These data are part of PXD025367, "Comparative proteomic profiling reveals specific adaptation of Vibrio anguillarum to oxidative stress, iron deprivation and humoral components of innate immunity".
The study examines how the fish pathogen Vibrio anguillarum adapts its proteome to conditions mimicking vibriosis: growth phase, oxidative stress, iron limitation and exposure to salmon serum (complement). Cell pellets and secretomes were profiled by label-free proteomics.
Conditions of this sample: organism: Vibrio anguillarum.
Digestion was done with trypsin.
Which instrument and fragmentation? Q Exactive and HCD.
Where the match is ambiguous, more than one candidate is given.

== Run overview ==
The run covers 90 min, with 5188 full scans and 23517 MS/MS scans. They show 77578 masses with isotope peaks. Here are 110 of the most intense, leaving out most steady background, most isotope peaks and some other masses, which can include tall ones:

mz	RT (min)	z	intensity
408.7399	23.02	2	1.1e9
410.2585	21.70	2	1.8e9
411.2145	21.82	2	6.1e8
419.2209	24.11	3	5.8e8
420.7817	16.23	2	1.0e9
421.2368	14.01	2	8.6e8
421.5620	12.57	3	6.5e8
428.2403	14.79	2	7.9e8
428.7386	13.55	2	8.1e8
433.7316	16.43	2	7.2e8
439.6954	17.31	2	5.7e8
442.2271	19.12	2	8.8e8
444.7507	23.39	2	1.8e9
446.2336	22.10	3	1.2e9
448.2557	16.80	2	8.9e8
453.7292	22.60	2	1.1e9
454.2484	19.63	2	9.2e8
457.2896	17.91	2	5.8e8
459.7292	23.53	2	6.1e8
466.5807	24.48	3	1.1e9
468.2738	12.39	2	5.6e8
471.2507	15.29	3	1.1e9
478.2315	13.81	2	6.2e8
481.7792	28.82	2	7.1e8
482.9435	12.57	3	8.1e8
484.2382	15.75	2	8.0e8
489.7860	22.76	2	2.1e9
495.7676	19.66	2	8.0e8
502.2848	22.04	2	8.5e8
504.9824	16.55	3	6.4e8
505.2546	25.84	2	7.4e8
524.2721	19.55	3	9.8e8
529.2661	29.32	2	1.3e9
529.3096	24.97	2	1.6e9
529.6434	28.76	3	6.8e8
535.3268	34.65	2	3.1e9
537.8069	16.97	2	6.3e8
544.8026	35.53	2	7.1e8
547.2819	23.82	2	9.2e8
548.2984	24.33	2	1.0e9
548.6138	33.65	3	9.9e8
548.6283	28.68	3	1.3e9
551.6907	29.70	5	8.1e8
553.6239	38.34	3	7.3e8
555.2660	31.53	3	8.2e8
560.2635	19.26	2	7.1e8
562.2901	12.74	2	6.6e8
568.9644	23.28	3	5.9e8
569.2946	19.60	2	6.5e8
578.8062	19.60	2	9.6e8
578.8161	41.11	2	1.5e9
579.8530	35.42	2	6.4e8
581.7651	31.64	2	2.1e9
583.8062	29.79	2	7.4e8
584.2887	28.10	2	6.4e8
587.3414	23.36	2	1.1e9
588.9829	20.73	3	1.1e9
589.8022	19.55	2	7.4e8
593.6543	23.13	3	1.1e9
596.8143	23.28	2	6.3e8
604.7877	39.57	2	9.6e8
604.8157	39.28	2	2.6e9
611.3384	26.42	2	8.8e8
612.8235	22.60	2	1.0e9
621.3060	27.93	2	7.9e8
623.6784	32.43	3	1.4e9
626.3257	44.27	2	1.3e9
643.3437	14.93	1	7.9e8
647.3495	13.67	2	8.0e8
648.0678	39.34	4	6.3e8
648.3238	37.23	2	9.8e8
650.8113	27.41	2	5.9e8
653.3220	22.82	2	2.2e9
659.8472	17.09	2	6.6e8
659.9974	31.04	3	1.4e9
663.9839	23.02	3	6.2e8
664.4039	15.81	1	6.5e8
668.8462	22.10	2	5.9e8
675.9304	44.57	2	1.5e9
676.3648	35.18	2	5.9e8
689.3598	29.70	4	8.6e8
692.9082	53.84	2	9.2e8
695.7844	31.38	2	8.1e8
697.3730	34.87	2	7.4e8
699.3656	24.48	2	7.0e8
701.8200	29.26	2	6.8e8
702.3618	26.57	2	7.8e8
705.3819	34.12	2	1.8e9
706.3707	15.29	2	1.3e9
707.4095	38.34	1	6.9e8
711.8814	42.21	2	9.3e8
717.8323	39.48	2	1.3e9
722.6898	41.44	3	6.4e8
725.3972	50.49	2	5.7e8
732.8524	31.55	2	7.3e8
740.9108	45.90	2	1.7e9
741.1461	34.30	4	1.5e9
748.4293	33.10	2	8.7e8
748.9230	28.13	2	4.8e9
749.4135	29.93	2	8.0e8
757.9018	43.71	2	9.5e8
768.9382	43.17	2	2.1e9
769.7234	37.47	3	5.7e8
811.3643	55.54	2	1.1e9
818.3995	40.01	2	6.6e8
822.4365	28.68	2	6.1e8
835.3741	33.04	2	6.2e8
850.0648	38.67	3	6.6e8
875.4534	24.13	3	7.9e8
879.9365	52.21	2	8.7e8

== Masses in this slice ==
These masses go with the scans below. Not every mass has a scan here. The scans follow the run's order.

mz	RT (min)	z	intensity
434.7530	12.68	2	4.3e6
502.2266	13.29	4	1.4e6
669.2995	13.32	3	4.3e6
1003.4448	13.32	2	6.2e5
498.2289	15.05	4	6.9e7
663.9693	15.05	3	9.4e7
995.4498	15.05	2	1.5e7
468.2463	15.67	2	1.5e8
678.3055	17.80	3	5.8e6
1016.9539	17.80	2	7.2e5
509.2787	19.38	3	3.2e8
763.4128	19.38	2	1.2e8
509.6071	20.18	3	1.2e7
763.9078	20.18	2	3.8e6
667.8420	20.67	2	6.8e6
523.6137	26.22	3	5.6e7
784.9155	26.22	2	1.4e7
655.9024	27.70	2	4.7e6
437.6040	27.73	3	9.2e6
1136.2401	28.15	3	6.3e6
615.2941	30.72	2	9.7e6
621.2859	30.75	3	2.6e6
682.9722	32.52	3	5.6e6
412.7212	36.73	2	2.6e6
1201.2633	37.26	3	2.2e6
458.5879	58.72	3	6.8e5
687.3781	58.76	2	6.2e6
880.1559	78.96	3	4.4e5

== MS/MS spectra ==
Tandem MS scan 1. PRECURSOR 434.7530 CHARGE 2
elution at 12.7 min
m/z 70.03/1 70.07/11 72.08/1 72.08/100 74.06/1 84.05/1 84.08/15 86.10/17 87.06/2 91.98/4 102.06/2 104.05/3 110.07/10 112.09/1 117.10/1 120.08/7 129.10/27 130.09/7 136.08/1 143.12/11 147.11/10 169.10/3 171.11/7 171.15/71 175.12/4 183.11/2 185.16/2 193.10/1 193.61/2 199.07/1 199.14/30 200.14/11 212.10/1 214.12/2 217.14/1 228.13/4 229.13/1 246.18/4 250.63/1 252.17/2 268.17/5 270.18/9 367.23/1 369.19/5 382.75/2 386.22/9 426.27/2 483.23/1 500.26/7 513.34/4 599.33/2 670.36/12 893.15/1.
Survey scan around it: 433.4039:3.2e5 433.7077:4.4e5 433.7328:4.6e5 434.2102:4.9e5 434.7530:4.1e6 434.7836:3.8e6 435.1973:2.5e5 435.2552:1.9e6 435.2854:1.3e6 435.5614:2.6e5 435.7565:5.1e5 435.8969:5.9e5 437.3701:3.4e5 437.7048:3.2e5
Assignment: VVAVNPGGR
Estimated probability: 0.70
Fragment annotation: 70.07 imm P, 72.08 imm V, 87.06 imm N, 112.09 imm R-NH3, 143.12 internal VA-CO, 171.11 internal VA, 171.15 a2, 175.12 y1, 193.61 y4++, 199.14 b2, 212.10 internal NP, 214.12 internal VN, 250.63 y5++, 252.17 b3-H2O, 270.18 b3, 369.19 y4-NH3, 386.22 y4, 483.23 y5-NH3, 500.26 y5, 599.33 y6, 670.36 y7

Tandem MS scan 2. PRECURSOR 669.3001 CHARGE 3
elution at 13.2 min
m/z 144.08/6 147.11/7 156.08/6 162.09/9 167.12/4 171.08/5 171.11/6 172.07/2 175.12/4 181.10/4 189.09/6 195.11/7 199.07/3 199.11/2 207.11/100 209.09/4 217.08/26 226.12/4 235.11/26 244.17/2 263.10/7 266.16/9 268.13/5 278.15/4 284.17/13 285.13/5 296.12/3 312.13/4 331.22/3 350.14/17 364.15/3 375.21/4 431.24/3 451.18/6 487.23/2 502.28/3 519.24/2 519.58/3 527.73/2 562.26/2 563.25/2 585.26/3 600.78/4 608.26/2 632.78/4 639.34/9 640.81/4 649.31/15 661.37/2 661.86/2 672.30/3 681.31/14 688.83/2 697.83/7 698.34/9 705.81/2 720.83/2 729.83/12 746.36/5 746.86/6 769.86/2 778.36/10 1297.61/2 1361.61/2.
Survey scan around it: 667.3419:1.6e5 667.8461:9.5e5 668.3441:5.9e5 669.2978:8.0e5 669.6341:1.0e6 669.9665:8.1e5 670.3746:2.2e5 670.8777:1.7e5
Assignment: SFDTPPPPM(+15.99)EHDHAFHK
Estimated probability: 0.99
Fragment annotation: 147.11 y1, 167.12 internal PP-CO, 171.11 internal TP-CO, 181.10 internal TP-H2O, 189.09 internal DT-CO, 195.11 internal PP, 199.07 internal DT-H2O, 199.11 internal TP, 207.11 a2, 217.08 internal DT, 235.11 b2, 263.10 internal FD, 266.16 y2-H2O, 284.17 y2, 285.13 internal FH, 350.14 b3, 364.15 internal FDT, 431.24 y3, 451.18 b4, 502.28 y4, 600.78 y10-CH4SO++, 632.78 y10++, 639.34 y5, 649.31 y11-CH4SO++, 672.30 y11-H2O++, 681.31 y11++, 697.83 y12-CH4SO++, 698.34 y12-CH4SO++ M+1, 720.83 y12-H2O++, 729.83 y12++, 746.36 y13-CH4SO++, 746.86 y13-CH4SO++ M+1, 778.36 y13++, 1297.61 y11-CH4SO, 1361.61 y11

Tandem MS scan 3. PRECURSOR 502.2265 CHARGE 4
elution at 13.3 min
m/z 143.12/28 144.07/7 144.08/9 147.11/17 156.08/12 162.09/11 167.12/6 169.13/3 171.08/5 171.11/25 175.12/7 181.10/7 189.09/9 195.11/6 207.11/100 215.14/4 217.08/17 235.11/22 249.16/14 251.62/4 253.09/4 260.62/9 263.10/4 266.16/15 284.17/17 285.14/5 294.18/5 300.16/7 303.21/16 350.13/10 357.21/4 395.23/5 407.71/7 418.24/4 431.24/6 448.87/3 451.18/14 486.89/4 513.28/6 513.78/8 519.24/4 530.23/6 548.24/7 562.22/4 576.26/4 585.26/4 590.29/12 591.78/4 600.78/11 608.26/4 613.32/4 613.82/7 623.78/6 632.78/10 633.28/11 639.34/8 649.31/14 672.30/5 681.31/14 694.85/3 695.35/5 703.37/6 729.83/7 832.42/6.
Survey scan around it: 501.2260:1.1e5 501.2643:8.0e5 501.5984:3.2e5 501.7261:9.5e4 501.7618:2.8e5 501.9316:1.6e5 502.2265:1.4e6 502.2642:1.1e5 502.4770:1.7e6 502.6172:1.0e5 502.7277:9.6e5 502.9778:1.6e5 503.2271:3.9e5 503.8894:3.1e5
The same neutral mass as scan 2, in a different charge state and at about the same time. Shared peaks include that scan's b4, y1, y2, y3, y5, y10++, y11++ and y12++.
Assignment: SFDTPPPPM(+15.99)EHDHAFHK
Estimated probability: 0.98
Fragment annotation: 147.11 y1, 167.12 internal PP-CO, 189.09 internal DT-CO, 195.11 internal PP, 207.11 a2, 217.08 internal DT, 235.11 b2, 253.09 internal HD, 263.10 internal FD, 266.16 y2-H2O, 284.17 y2, 285.14 internal FH, 350.13 b3, 431.24 y3, 451.18 b4, 486.89 y12+++, 519.24 y13+++, 530.23 b5-H2O, 548.24 b5, 600.78 y10-CH4SO++, 623.78 y10-H2O++, 632.78 y10++, 633.28 y10++ M+1, 639.34 y5, 649.31 y11-CH4SO++, 672.30 y11-H2O++, 681.31 y11++, 729.83 y12++

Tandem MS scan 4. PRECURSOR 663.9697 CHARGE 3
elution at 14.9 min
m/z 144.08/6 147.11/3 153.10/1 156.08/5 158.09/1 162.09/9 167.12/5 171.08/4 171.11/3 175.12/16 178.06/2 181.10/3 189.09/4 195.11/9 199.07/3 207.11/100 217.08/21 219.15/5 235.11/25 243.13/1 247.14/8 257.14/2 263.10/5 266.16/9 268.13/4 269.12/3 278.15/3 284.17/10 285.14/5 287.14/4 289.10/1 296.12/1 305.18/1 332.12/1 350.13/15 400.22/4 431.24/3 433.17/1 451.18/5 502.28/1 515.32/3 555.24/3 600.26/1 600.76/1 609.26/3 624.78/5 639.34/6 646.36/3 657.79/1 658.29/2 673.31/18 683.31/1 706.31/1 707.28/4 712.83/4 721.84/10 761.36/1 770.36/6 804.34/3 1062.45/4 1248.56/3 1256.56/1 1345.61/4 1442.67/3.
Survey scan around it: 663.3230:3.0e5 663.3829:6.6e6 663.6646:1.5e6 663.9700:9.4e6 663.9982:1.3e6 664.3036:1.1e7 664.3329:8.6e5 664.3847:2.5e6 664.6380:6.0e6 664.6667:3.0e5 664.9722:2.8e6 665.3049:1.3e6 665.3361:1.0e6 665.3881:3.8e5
Compared with scan 3, this peptide measures about 15.99 Da lighter. The peaks in common include that scan's b2, b3, b4, y1, y2, y3 and y5. Shifted by that mass, divided by the ion's charge: scan 3's y10++ to 624.78, y11++ to 673.31, y12++ to 721.84.
Assignment: SFDTPPPPMEHDHAFHK
Estimated probability: 0.99
Fragment annotation: 147.11 y1, 167.12 internal PP-CO, 189.09 internal DT-CO, 195.11 internal PP, 199.07 internal DT-H2O, 207.11 a2, 217.08 internal DT, 235.11 b2, 257.14 internal FH-CO, 263.10 internal FD, 266.16 y2-H2O, 284.17 y2, 285.14 internal FH, 332.12 b3-H2O, 350.13 b3, 431.24 y3, 433.17 b4-H2O, 451.18 b4, 502.28 y4, 624.78 y10++, 639.34 y5, 658.29 precursor-NH3+++, 673.31 y11++, 707.28 internal PPMEHD, 712.83 y12-H2O++, 721.84 y12++, 761.36 y13-H2O++, 770.36 y13++, 1248.56 y10, 1345.61 y11, 1442.67 y12

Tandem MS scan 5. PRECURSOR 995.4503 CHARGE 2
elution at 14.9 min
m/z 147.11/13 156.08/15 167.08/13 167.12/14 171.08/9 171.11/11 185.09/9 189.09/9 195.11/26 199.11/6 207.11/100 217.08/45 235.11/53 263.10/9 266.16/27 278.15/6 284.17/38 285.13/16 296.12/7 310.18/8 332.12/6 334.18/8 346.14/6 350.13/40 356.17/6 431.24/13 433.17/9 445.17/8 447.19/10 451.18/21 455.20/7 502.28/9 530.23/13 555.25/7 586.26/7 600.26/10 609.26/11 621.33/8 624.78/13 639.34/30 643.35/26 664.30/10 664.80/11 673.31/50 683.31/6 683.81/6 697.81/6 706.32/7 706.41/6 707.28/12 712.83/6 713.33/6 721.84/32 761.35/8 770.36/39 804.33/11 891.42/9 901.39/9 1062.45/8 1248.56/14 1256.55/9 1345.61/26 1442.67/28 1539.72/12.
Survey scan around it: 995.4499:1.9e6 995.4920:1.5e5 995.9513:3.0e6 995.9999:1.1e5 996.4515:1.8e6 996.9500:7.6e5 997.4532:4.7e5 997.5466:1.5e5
The same neutral mass as scan 4, at another charge and at about the same time. Shared peaks include scan 4's y5, y10, y10++, y11, y11++, y12, y12++ and y13++.
Assignment: SFDTPPPPMEHDHAFHK
Estimated probability: 0.99
Fragment annotation: 147.11 y1, 167.12 internal PP-CO, 171.11 internal TP-CO, 189.09 internal DT-CO, 195.11 internal PP, 199.11 internal TP, 207.11 a2, 217.08 internal DT, 235.11 b2, 263.10 internal FD, 266.16 y2-H2O, 284.17 y2, 285.13 internal FH, 332.12 b3-H2O, 350.13 b3, 356.17 internal HAF, 431.24 y3, 433.17 b4-H2O, 451.18 b4, 455.20 internal PPME, 502.28 y4, 530.23 b5-H2O, 624.78 y10++, 639.34 y5, 664.30 y11-H2O++, 664.80 y11-H2O++ M+1, 673.31 y11++, 707.28 internal PPMEHD, 712.83 y12-H2O++, 713.33 y12-H2O++ M+1, 721.84 y12++, 761.35 y13-H2O++, 770.36 y13++, 891.42 y7, 1248.56 y10, 1345.61 y11, 1442.67 y12, 1539.72 y13

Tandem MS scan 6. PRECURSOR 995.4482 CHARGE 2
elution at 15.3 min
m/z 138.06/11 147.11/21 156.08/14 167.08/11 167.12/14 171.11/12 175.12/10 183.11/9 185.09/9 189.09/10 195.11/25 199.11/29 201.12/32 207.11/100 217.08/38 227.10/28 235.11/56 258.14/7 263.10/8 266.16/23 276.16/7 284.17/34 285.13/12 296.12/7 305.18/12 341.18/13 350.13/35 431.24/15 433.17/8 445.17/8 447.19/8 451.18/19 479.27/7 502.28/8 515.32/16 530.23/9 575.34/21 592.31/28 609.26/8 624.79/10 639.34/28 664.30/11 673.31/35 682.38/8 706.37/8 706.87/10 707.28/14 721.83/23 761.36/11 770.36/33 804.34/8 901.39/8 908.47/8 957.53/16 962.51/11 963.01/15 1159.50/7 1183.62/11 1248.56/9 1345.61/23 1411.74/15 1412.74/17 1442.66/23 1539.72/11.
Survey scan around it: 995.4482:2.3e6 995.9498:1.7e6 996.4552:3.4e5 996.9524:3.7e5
The same precursor as scan 5 and at about the same time. Recurring here: scan 5's y10, y10++, y11, y11++, y12, y12++, y13 and y13++.
Assignment: SFDTPPPPMEHDHAFHK
Estimated probability: 0.99
Fragment annotation: 147.11 y1, 167.12 internal PP-CO, 171.11 internal TP-CO, 189.09 internal DT-CO, 195.11 internal PP, 199.11 internal TP, 207.11 a2, 217.08 internal DT, 235.11 b2, 263.10 internal FD, 266.16 y2-H2O, 284.17 y2, 285.13 internal FH, 350.13 b3, 431.24 y3, 433.17 b4-H2O, 451.18 b4, 502.28 y4, 530.23 b5-H2O, 624.79 y10++, 639.34 y5, 664.30 y11-H2O++, 673.31 y11++, 707.28 internal PPMEHD, 721.83 y12++, 761.36 y13-H2O++, 770.36 y13++, 1248.56 y10, 1345.61 y11, 1442.66 y12, 1539.72 y13

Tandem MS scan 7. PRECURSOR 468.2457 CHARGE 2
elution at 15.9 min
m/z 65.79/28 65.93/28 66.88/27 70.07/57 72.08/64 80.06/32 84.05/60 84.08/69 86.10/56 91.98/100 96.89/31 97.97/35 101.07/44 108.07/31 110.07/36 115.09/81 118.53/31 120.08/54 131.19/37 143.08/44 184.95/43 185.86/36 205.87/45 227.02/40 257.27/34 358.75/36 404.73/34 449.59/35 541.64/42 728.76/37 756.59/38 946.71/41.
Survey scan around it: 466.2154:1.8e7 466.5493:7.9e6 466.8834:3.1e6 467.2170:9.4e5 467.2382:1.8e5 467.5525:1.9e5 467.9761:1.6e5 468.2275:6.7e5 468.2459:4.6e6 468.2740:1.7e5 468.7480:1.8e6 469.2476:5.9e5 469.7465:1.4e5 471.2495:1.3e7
Assignment: not identified

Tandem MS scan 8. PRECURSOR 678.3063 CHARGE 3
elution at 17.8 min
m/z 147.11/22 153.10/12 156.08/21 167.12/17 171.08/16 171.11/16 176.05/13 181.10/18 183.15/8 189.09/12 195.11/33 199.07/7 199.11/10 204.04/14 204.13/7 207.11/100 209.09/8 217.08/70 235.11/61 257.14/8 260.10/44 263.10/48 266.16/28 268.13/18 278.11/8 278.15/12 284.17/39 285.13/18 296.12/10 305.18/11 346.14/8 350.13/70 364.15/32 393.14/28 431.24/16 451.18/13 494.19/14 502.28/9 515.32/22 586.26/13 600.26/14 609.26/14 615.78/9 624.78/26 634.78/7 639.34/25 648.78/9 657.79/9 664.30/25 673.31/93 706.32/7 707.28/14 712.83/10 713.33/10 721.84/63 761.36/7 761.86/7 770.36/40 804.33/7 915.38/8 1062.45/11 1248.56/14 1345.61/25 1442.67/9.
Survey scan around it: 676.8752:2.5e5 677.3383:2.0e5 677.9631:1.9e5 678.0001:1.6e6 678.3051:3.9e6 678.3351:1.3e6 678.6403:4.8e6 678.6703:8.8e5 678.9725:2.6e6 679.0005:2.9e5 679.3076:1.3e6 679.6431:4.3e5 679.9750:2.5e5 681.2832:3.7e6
Compared with scan 4, this peptide measures about 43.01 Da heavier. Shared peaks include scan 4's y5, y10, y10++, y11, y11++, y12, y12++ and y13++. Shifted by that mass: that scan's b2 to 278.11, b3 to 393.14, b4 to 494.19.
Assignment: (+43.01)-SFDTPPPPMEHDHAFHK
Estimated probability: 0.90
Fragment annotation: 147.11 y1, 260.10 b2-H2O, 266.16 y2-H2O, 278.11 b2, 284.17 y2, 346.14 internal FDT-H2O, 364.15 internal FDT, 393.14 b3, 431.24 y3, 494.19 b4, 502.28 y4, 615.78 y10-H2O++, 624.78 y10++, 639.34 y5, 664.30 y11-H2O++, 673.31 y11++, 707.28 internal PPMEHD, 712.83 y12-H2O++, 713.33 y12-H2O++ M+1, 721.84 y12++, 761.36 y13-H2O++, 761.86 y13-H2O++ M+1, 770.36 y13++, 1248.56 y10, 1345.61 y11, 1442.67 y12

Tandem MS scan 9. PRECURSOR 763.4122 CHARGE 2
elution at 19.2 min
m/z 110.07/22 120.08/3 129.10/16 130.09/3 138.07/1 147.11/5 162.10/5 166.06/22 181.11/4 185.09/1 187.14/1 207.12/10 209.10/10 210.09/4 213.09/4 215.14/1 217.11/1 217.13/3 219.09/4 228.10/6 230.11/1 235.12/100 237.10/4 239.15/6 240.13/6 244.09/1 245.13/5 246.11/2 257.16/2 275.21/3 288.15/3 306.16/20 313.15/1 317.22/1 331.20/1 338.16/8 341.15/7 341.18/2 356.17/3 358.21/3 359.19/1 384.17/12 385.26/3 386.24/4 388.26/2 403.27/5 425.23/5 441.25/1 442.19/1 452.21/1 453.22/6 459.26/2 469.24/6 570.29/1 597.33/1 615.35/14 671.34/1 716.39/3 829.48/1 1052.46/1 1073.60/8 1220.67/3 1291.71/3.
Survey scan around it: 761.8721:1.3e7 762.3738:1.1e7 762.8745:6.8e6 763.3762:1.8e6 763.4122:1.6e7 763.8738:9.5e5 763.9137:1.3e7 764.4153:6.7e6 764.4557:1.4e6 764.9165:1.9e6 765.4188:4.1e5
Assignment: PHAFPFLTPDQKK
Estimated probability: 0.99
Fragment annotation: 110.07 imm H, 120.08 imm F, 129.10 y1-H2O, 130.09 y1-NH3, 147.11 y1, 181.11 internal HA-CO, 185.09 internal PD-CO, 187.14 internal LT-CO, 207.12 a2, 209.10 internal HA, 213.09 internal PD, 215.14 internal LT, 217.11 b2-H2O, 217.13 internal FP-CO, 235.12 b2, 244.09 internal DQ, 245.13 internal FP, 257.16 internal QK, 275.21 y2, 288.15 b3-H2O, 306.16 b3, 341.15 internal PDQ, 356.17 internal HAF, 358.21 internal PFL, 385.26 y3-H2O, 386.24 y3-NH3, 403.27 y3, 425.23 a4, 442.19 internal TPDQ, 453.22 b4, 459.26 internal PFLT, 469.24 internal PDQK, 597.33 y5-H2O, 615.35 y5, 671.34 internal PFLTPD, 716.39 y6, 829.48 y7, 1073.60 y9, 1220.67 y10, 1291.71 y11
Likely also present: GSTLLC(+57.02)TC(+57.02)NGAAGIK, 2+, precursor 761.87. Ions: 246.11 b3, 317.22 y3, 359.19 b4, 388.26 y4

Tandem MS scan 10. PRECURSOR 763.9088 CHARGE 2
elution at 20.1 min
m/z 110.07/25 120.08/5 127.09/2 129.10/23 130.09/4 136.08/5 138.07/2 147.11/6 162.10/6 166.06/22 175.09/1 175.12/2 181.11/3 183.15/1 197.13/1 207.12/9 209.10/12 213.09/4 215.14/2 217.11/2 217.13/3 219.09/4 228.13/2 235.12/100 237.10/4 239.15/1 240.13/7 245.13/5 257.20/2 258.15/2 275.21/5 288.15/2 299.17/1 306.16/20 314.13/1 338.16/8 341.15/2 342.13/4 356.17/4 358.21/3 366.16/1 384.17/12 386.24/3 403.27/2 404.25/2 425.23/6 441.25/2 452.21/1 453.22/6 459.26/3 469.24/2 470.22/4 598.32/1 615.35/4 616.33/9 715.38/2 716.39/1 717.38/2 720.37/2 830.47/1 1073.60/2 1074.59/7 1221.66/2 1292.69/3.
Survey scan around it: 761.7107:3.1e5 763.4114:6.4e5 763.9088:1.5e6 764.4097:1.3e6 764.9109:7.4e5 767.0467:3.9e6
Compared with scan 9, the neutral mass is about 0.99 Da heavier. Shared peaks include that scan's b2, b3, b4, y1 and y2. Shifted by that mass: scan 9's y3 to 404.25, y5 to 616.33, y6 to 717.38, y7 to 830.47, y9 to 1074.59.
Assignment: PHAFPFLTPDQ(+0.98)KK
Estimated probability: 0.98
Fragment annotation: 110.07 imm H, 120.08 imm F, 129.10 y1-H2O, 130.09 y1-NH3, 147.11 y1, 181.11 internal HA-CO, 197.13 internal LT-H2O, 207.12 a2, 209.10 internal HA, 213.09 internal PD, 215.14 internal LT, 217.11 b2-H2O, 217.13 internal FP-CO, 235.12 b2, 245.13 internal FP, 257.20 y2-H2O, 258.15 internal Q(+0.98)K, 275.21 y2, 288.15 b3-H2O, 306.16 b3, 314.13 internal TPD, 342.13 internal PDQ(+0.98), 356.17 internal HAF, 358.21 internal PFL, 386.24 y3-H2O, 404.25 y3, 425.23 a4, 453.22 b4, 459.26 internal PFLT, 470.22 internal PDQ(+0.98)K, 598.32 y5-H2O, 616.33 y5, 715.38 y12++, 717.38 y6, 830.47 y7, 1074.59 y9, 1221.66 y10, 1292.69 y11

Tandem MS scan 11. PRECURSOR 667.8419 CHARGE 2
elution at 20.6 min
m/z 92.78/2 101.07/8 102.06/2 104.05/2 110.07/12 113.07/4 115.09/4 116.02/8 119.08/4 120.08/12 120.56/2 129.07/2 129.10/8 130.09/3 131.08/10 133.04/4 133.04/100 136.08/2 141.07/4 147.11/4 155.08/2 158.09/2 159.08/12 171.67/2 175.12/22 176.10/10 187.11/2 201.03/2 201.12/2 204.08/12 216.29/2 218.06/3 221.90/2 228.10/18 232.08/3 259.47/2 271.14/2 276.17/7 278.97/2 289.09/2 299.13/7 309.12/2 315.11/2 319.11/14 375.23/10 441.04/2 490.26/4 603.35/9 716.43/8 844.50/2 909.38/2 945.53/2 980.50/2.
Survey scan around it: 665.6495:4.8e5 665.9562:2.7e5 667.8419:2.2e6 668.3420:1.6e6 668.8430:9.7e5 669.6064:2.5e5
Assignment: TGC(+57.02)ATQIIDVTR
Estimated probability: 0.99
Fragment annotation: 101.07 imm Q, 131.08 a2, 133.04 imm C(cam), 141.07 b2-H2O, 158.09 y1-NH3, 159.08 b2, 175.12 y1, 276.17 y2, 289.09 internal GC(+57.02)A, 319.11 b3, 375.23 y3, 490.26 y4, 603.35 y5, 716.43 y6, 844.50 y7, 945.53 y8

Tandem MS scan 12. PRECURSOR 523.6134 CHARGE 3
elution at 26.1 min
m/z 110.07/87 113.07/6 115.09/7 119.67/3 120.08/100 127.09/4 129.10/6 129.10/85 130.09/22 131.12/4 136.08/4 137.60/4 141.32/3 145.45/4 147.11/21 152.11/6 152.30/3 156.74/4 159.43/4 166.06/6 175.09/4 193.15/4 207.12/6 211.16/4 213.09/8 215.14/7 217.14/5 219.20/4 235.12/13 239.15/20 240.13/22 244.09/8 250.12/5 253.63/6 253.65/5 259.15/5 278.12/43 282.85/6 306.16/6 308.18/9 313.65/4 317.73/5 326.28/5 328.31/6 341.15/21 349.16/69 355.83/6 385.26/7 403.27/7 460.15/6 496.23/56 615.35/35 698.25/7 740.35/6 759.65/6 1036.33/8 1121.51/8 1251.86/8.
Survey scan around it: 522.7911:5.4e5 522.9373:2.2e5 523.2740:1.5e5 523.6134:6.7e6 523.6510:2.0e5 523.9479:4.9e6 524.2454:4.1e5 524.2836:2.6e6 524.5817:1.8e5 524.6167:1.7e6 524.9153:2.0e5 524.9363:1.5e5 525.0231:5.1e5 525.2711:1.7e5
Relative to scan 9, this peptide measures about 43.01 Da heavier. Shared peaks include that scan's y1, y3 and y5. Shifted by that mass: scan 9's b2 to 278.12, b3 to 349.16, b4 to 496.23.
Assignment: (+43.01)-PHAFPFLTPDQKK
Estimated probability: 0.90
Fragment annotation: 110.07 imm H, 113.07 a1, 120.08 imm F, 129.10 y1-H2O, 130.09 y1-NH3, 147.11 y1, 213.09 internal PD, 215.14 internal LT, 244.09 internal DQ, 278.12 b2, 308.18 y5++, 341.15 internal PDQ, 349.16 b3, 385.26 y3-H2O, 403.27 y3, 496.23 b4, 615.35 y5, 740.35 b6

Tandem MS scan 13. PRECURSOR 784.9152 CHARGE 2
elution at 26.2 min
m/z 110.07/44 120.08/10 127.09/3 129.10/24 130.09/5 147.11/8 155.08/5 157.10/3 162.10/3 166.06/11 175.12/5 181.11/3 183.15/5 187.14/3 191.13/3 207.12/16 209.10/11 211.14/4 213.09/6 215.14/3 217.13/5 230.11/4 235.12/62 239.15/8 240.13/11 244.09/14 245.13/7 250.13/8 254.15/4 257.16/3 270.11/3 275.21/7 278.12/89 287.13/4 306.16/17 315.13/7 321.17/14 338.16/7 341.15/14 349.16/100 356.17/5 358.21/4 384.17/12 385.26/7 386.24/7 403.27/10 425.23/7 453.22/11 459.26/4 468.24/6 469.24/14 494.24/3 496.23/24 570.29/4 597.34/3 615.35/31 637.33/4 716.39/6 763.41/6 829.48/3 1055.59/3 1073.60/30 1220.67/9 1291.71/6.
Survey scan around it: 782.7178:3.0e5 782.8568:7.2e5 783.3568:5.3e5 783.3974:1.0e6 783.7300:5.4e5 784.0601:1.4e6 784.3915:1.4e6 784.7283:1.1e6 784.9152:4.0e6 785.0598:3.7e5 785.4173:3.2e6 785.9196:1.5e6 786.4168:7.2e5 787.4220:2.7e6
Same neutral mass as scan 12, in a different charge state and at about the same time. Shared peaks include scan 12's b2, b3, b4, y1, y3 and y5.
Assignment: (+43.01)-PHAFPFLTPDQKK
Estimated probability: 0.90
Fragment annotation: 110.07 imm H, 120.08 imm F, 129.10 y1-H2O, 130.09 y1-NH3, 147.11 y1, 181.11 internal HA-CO, 187.14 internal LT-CO, 209.10 internal HA, 213.09 internal PD, 215.14 internal LT, 217.13 internal FP-CO, 244.09 internal DQ, 245.13 internal FP, 250.13 a2, 257.16 internal QK, 275.21 y2, 278.12 b2, 321.17 a3, 341.15 internal PDQ, 349.16 b3, 356.17 internal HAF, 358.21 internal PFL, 385.26 y3-H2O, 386.24 y3-NH3, 403.27 y3, 453.22 internal HAFP, 459.26 internal PFLT, 468.24 a4, 469.24 internal PDQK, 496.23 b4, 597.34 y5-H2O, 615.35 y5, 716.39 y6, 829.48 y7, 1055.59 y9-H2O, 1073.60 y9, 1220.67 y10, 1291.71 y11

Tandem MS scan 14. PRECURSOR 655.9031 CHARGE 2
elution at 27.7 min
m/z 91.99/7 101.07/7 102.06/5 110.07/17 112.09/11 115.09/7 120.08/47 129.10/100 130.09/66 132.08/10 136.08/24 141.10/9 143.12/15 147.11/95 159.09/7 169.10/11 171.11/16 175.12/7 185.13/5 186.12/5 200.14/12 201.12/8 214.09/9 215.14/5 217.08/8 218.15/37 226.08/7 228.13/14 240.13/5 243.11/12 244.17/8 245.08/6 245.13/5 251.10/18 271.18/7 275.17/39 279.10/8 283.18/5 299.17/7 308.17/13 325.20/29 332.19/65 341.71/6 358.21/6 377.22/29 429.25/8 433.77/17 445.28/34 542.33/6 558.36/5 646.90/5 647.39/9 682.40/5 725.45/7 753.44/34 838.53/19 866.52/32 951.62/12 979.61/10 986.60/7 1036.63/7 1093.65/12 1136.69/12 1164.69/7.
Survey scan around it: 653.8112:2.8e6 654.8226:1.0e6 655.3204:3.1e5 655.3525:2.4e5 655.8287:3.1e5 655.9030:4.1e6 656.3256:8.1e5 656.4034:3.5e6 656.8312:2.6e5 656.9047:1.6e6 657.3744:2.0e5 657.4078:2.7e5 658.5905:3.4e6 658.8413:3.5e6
Assignment: PARPFLAILGGAK
Estimated probability: 0.99
Fragment annotation: 112.09 imm R-NH3, 120.08 imm F, 129.10 y1-H2O, 130.09 y1-NH3, 141.10 a2, 143.12 internal LG-CO, 147.11 y1, 169.10 b2, 171.11 internal LG, 185.13 internal LA, 200.14 y2-H2O, 201.12 y2-NH3, 218.15 y2, 228.13 internal LGG, 245.13 internal PF, 275.17 y3, 299.17 internal LGGA, 308.17 b3-NH3, 325.20 b3, 332.19 y4, 341.71 b6++, 358.21 internal PFL, 377.22 b7++, 429.25 internal PFLA, 433.77 b8++, 445.28 y5, 542.33 internal PFLAI, 558.36 y6, 646.90 precursor-H2O++, 647.39 precursor-NH3++, 682.40 b6, 725.45 a7, 753.44 b7, 838.53 a8, 866.52 b8, 951.62 a9, 979.61 b9, 986.60 y10, 1036.63 b10, 1093.65 b11, 1136.69 a12, 1164.69 b12

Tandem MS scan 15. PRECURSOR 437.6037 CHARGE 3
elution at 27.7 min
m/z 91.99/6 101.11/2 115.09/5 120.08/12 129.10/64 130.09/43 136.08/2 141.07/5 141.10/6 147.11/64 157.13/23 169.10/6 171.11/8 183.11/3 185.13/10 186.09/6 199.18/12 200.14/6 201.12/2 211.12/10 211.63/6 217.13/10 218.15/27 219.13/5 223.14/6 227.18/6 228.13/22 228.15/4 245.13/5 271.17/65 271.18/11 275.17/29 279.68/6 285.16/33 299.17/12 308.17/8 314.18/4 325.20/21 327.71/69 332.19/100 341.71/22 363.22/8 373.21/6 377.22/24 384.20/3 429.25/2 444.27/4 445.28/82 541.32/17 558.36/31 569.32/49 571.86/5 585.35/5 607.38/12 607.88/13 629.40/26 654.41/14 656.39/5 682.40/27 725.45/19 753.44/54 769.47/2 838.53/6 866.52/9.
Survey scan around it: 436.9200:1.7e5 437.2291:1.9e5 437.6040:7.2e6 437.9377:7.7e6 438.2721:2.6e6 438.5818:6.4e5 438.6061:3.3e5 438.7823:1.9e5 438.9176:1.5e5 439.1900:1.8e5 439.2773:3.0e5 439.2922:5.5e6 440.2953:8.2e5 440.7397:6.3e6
The same neutral mass as scan 14, in a different charge state and at about the same time. Shared peaks include scan 14's b7++, b8, y1, y2, y3, y4, y5 and y6.
Assignment: PARPFLAILGGAK
Estimated probability: 0.99
Fragment annotation: 101.11 imm K, 120.08 imm F, 129.10 y1-H2O, 130.09 y1-NH3, 141.10 a2, 147.11 y1, 157.13 internal LA-CO, 169.10 b2, 171.11 internal LG, 185.13 internal LA, 186.09 internal GGA, 199.18 internal IL-CO, 200.14 y2-H2O, 201.12 y2-NH3, 211.63 b4++, 217.13 internal PF-CO, 218.15 y2, 223.14 y5++, 227.18 internal IL, 228.13 internal LGG, 228.15 internal AR, 245.13 internal PF, 275.17 y3, 279.68 y6++, 285.16 b5++, 299.17 internal LGGA, 308.17 b3-NH3, 314.18 y4-H2O, 325.20 b3, 332.19 y4, 341.71 b6++, 377.22 b7++, 429.25 internal PFLA, 445.28 y5, 541.32 a5, 558.36 y6, 569.32 b5, 571.86 y11++, 607.38 y12++, 607.88 y12++ M+1, 629.40 y7, 654.41 a6, 682.40 b6, 725.45 a7, 753.44 b7, 838.53 a8, 866.52 b8

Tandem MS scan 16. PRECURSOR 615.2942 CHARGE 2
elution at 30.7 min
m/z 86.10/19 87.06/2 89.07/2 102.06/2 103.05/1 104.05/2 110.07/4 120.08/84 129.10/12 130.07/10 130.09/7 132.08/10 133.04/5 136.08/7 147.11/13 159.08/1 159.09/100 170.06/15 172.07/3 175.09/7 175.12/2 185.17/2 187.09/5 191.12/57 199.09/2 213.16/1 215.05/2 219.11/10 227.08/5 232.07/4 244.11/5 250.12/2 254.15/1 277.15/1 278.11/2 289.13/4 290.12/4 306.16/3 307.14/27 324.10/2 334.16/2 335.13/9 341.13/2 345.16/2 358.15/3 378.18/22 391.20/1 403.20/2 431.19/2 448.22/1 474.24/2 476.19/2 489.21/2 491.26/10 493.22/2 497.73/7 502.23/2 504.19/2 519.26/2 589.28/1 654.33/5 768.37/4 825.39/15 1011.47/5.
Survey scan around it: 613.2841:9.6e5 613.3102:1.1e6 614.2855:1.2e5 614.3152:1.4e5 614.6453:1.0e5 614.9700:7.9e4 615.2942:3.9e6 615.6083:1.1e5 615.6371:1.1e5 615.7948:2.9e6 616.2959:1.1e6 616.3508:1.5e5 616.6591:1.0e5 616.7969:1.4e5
Assignment: AFWGNYLAC(+57.02)K
Estimated probability: 0.99
Fragment annotation: 86.10 imm L/I, 87.06 imm N, 120.08 imm F, 129.10 y1-H2O, 130.09 y1-NH3, 133.04 imm C(cam), 136.08 imm Y, 147.11 y1, 159.09 imm W, 172.07 internal GN, 191.12 a2, 219.11 b2, 232.07 internal AC(+57.02), 244.11 internal WG, 250.12 internal NY-CO, 277.15 internal YL, 278.11 internal NY, 289.13 y2-H2O, 290.12 y2-NH3, 306.16 internal FW-CO, 307.14 y2, 334.16 internal FW, 335.13 internal GNY, 345.16 internal LAC(+57.02), 358.15 internal WGN, 378.18 y3, 391.20 internal NYL, 448.22 internal GNYL, 474.24 y4-NH3, 491.26 y4, 497.73 y8-NH3++, 654.33 y5, 768.37 y6, 825.39 y7, 1011.47 y8

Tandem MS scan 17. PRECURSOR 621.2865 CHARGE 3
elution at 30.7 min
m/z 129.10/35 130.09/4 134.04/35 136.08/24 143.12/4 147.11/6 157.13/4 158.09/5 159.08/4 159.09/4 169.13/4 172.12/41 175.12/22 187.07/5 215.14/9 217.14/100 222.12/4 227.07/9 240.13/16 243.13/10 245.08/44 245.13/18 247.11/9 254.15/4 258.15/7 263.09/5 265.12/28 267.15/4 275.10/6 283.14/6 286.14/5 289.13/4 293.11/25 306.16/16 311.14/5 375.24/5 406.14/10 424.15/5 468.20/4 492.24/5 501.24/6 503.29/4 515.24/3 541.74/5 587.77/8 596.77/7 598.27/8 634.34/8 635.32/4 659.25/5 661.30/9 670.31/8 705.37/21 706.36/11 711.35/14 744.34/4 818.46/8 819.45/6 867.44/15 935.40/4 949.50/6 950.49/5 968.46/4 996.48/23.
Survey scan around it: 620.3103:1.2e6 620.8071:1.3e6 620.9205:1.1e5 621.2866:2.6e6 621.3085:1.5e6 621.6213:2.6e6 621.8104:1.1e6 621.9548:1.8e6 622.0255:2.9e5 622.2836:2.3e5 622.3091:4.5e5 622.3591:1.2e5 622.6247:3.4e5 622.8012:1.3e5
Assignment: EKPGDHDHIYFFLED
Estimated probability: 0.70
Fragment annotation: 134.04 y1, 136.08 imm Y, 240.13 b2-H2O, 245.08 y2-H2O, 258.15 b2, 263.09 y2, 515.24 b9++, 587.77 b10-H2O++, 596.77 b10++, 659.25 internal PGDHDH, 661.30 b11-H2O++, 670.31 y5

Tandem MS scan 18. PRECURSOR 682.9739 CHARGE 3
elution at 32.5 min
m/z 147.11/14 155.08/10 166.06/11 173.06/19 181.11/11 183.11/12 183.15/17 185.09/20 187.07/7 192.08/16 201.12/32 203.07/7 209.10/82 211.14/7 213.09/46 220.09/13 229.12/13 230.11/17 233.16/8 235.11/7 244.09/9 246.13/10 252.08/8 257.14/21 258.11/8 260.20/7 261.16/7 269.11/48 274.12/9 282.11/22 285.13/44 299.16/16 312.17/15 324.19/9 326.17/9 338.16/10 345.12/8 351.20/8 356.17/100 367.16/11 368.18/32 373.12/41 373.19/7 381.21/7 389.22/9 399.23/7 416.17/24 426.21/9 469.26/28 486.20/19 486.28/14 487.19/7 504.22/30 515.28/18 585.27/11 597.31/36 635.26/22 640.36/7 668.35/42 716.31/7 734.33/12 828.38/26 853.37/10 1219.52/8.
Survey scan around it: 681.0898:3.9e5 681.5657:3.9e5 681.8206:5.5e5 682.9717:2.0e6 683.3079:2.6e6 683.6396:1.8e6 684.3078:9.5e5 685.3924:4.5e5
Assignment: AHFLQAC(+57.02)PDC(+57.02)LVMHFSN
Estimated probability: 0.99
Fragment annotation: 181.11 a2, 185.09 internal PD-CO, 203.07 y2-NH3, 209.10 b2, 213.09 internal PD, 220.09 y2, 233.16 internal FL-CO, 235.11 internal FS, 246.13 internal C(+57.02)L-CO, 257.14 internal HF-CO, 261.16 internal FL, 269.11 internal MH, 274.12 internal C(+57.02)L, 285.13 internal HF, 299.16 b5++, 338.16 b3-H2O, 356.17 b3, 367.16 y3, 368.18 internal VMH, 373.12 internal C(+57.02)PD, 373.19 internal C(+57.02)LV, 389.22 internal FLQ, 416.17 internal MHF, 469.26 b4, 486.20 y4-H2O, 487.19 y4-NH3, 504.22 y4, 585.27 internal PDC(+57.02)LV, 597.31 b5, 635.26 y5, 640.36 a6, 668.35 b6, 716.31 internal PDC(+57.02)LVM, 734.33 y6, 828.38 b7, 1219.52 y10

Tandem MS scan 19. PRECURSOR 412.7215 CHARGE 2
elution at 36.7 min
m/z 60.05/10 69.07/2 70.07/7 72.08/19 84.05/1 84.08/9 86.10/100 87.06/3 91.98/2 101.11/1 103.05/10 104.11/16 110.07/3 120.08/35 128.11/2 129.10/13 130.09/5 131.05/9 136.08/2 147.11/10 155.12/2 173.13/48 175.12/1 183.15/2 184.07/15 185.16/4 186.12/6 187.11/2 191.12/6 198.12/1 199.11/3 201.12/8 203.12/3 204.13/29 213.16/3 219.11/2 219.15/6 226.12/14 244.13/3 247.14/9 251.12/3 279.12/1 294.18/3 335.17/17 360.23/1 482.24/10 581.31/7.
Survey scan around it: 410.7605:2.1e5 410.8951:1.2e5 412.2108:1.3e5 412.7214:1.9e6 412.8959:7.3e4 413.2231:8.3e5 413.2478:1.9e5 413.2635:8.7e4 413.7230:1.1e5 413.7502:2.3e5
Assignment: (+43.01)-SIVFMGK
Estimated probability: 0.90
Fragment annotation: 60.05 imm S, 72.08 imm V, 84.08 imm K-NH3, 86.10 imm L/I, 101.11 imm K, 103.05 a1, 120.08 imm F, 129.10 y1-H2O, 130.09 y1-NH3, 131.05 b1, 147.11 y1, 185.16 internal IV-CO, 186.12 y2-H2O, 187.11 y2-NH3, 204.13 y2, 213.16 internal IV, 219.15 internal VF-CO, 226.12 b2-H2O, 244.13 b2, 247.14 internal VF, 251.12 internal FM-CO, 279.12 internal FM, 335.17 y3, 360.23 internal IVF, 482.24 y4, 581.31 y5

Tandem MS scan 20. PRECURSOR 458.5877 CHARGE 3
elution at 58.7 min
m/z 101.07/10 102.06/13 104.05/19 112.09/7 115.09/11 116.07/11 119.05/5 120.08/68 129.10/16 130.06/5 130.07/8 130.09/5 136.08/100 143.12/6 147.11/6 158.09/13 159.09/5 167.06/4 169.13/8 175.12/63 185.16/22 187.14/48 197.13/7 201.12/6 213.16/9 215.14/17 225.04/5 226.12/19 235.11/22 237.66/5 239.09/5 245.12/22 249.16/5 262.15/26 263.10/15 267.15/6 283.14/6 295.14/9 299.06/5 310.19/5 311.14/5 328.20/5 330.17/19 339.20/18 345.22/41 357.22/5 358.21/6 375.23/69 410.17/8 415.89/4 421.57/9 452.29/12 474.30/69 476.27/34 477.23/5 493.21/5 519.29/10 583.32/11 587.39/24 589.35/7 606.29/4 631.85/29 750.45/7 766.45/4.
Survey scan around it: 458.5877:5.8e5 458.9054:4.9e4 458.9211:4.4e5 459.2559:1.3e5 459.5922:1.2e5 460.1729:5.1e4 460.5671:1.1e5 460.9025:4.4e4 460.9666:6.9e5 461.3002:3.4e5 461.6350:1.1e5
Assignment: TLDFFYLVISR
Estimated probability: 0.99
Fragment annotation: 112.09 imm R-NH3, 120.08 imm F, 136.08 imm Y, 158.09 y1-NH3, 175.12 y1, 185.16 internal LV-CO, 187.14 a2, 197.13 b2-H2O, 201.12 internal IS, 213.16 internal LV, 215.14 b2, 235.11 internal DF-CO, 237.66 y4++, 245.12 y2-NH3, 262.15 y2, 263.10 internal DF, 267.15 internal FF-CO, 283.14 internal FY-CO, 295.14 internal FF, 311.14 internal FY, 330.17 b3, 357.22 y3-H2O, 358.21 y3-NH3, 375.23 y3, 410.17 internal DFF, 474.30 y4, 477.23 b4, 587.39 y5, 606.29 b5-H2O, 750.45 y6

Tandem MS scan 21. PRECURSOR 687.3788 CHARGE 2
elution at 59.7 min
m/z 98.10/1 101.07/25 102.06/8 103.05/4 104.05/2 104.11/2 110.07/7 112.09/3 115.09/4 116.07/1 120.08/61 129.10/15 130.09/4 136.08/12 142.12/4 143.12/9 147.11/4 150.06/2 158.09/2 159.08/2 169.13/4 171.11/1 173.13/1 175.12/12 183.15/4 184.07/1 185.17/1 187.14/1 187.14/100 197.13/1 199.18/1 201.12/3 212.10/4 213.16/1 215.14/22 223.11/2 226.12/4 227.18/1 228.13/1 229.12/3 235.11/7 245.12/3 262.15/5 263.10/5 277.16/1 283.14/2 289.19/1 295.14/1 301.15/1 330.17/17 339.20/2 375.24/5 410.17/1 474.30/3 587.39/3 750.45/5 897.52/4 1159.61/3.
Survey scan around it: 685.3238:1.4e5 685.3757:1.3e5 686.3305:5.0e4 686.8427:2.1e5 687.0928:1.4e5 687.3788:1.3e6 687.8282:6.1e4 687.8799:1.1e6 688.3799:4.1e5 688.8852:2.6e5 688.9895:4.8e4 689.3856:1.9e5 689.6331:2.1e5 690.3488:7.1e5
Same neutral mass as scan 20, at another charge. Recurring here: scan 20's b2, b3, y1, y2, y3, y4, y5 and y6.
Assignment: TLDFFYLVISR
Estimated probability: 0.99
Fragment annotation: 112.09 imm R-NH3, 120.08 imm F, 136.08 imm Y, 158.09 y1-NH3, 173.13 internal IS-CO, 175.12 y1, 185.17 internal LV-CO, 187.14 a2, 197.13 b2-H2O, 201.12 internal IS, 213.16 internal LV, 215.14 b2, 229.12 internal LD, 235.11 internal DF-CO, 245.12 y2-NH3, 262.15 y2, 263.10 internal DF, 277.16 internal YL, 295.14 internal FF, 330.17 b3, 375.24 y3, 410.17 internal DFF, 474.30 y4, 587.39 y5, 750.45 y6, 897.52 y7, 1159.61 y9

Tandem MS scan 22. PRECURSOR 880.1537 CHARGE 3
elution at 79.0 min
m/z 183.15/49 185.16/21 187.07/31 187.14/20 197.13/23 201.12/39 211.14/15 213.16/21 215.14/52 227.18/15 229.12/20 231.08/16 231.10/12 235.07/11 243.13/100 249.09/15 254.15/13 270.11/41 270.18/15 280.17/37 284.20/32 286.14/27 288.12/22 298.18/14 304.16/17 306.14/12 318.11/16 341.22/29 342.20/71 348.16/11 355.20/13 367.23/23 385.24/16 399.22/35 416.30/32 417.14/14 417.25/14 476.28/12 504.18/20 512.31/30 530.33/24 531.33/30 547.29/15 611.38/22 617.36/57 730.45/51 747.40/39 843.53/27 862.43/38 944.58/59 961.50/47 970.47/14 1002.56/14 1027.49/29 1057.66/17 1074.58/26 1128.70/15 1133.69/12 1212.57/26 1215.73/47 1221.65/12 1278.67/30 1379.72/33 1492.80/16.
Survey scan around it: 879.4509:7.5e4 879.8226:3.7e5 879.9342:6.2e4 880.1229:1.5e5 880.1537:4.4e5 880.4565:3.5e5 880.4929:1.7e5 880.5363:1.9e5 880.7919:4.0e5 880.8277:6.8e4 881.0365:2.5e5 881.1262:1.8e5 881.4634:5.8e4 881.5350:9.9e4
Assignment: LEVLGVEDDAGNPISALTILSLLER selected as M+1
Estimated probability: 0.99
Fragment annotation: 215.14 a2, 243.13 b2, 270.18 internal VLG, 280.17 internal PIS-H2O, 286.14 internal GVE, 298.18 internal PIS, 304.16 y2, 342.20 b3, 385.24 internal ISAL, 399.22 internal EVLG, 417.25 y3, 512.31 b5, 530.33 y4, 611.38 b6, 617.36 y5, 730.45 y6, 843.53 y7, 944.58 y8, 970.47 b9, 1057.66 y9, 1128.70 y10, 1212.57 b12, 1215.73 y11

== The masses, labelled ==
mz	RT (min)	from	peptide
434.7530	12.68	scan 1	VVAVNPGGR (uncertain)
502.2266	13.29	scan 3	SFDTPPPPM(+15.99)EHDHAFHK
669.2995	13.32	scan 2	SFDTPPPPM(+15.99)EHDHAFHK
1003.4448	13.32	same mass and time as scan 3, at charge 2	SFDTPPPPM(+15.99)EHDHAFHK
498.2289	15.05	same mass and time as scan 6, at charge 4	SFDTPPPPMEHDHAFHK
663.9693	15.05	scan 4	SFDTPPPPMEHDHAFHK
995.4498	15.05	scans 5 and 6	SFDTPPPPMEHDHAFHK
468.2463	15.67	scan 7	unknown
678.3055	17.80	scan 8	(+43.01)-SFDTPPPPMEHDHAFHK
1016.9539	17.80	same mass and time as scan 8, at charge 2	(+43.01)-SFDTPPPPMEHDHAFHK
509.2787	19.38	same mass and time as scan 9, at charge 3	PHAFPFLTPDQKK
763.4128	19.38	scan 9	PHAFPFLTPDQKK
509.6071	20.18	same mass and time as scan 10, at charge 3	PHAFPFLTPDQ(+0.98)KK
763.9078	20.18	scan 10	PHAFPFLTPDQ(+0.98)KK
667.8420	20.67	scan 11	TGC(+57.02)ATQIIDVTR
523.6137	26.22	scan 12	(+43.01)-PHAFPFLTPDQKK
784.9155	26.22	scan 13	(+43.01)-PHAFPFLTPDQKK
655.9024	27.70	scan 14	PARPFLAILGGAK
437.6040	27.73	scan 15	PARPFLAILGGAK
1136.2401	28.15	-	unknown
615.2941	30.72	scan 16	AFWGNYLAC(+57.02)K
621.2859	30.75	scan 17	EKPGDHDHIYFFLED (uncertain)
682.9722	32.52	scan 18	AHFLQAC(+57.02)PDC(+57.02)LVMHFSN
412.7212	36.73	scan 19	(+43.01)-SIVFMGK
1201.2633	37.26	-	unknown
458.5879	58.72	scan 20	TLDFFYLVISR
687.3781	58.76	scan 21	TLDFFYLVISR
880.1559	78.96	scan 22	LEVLGVEDDAGNPISALTILSLLER selected as M+1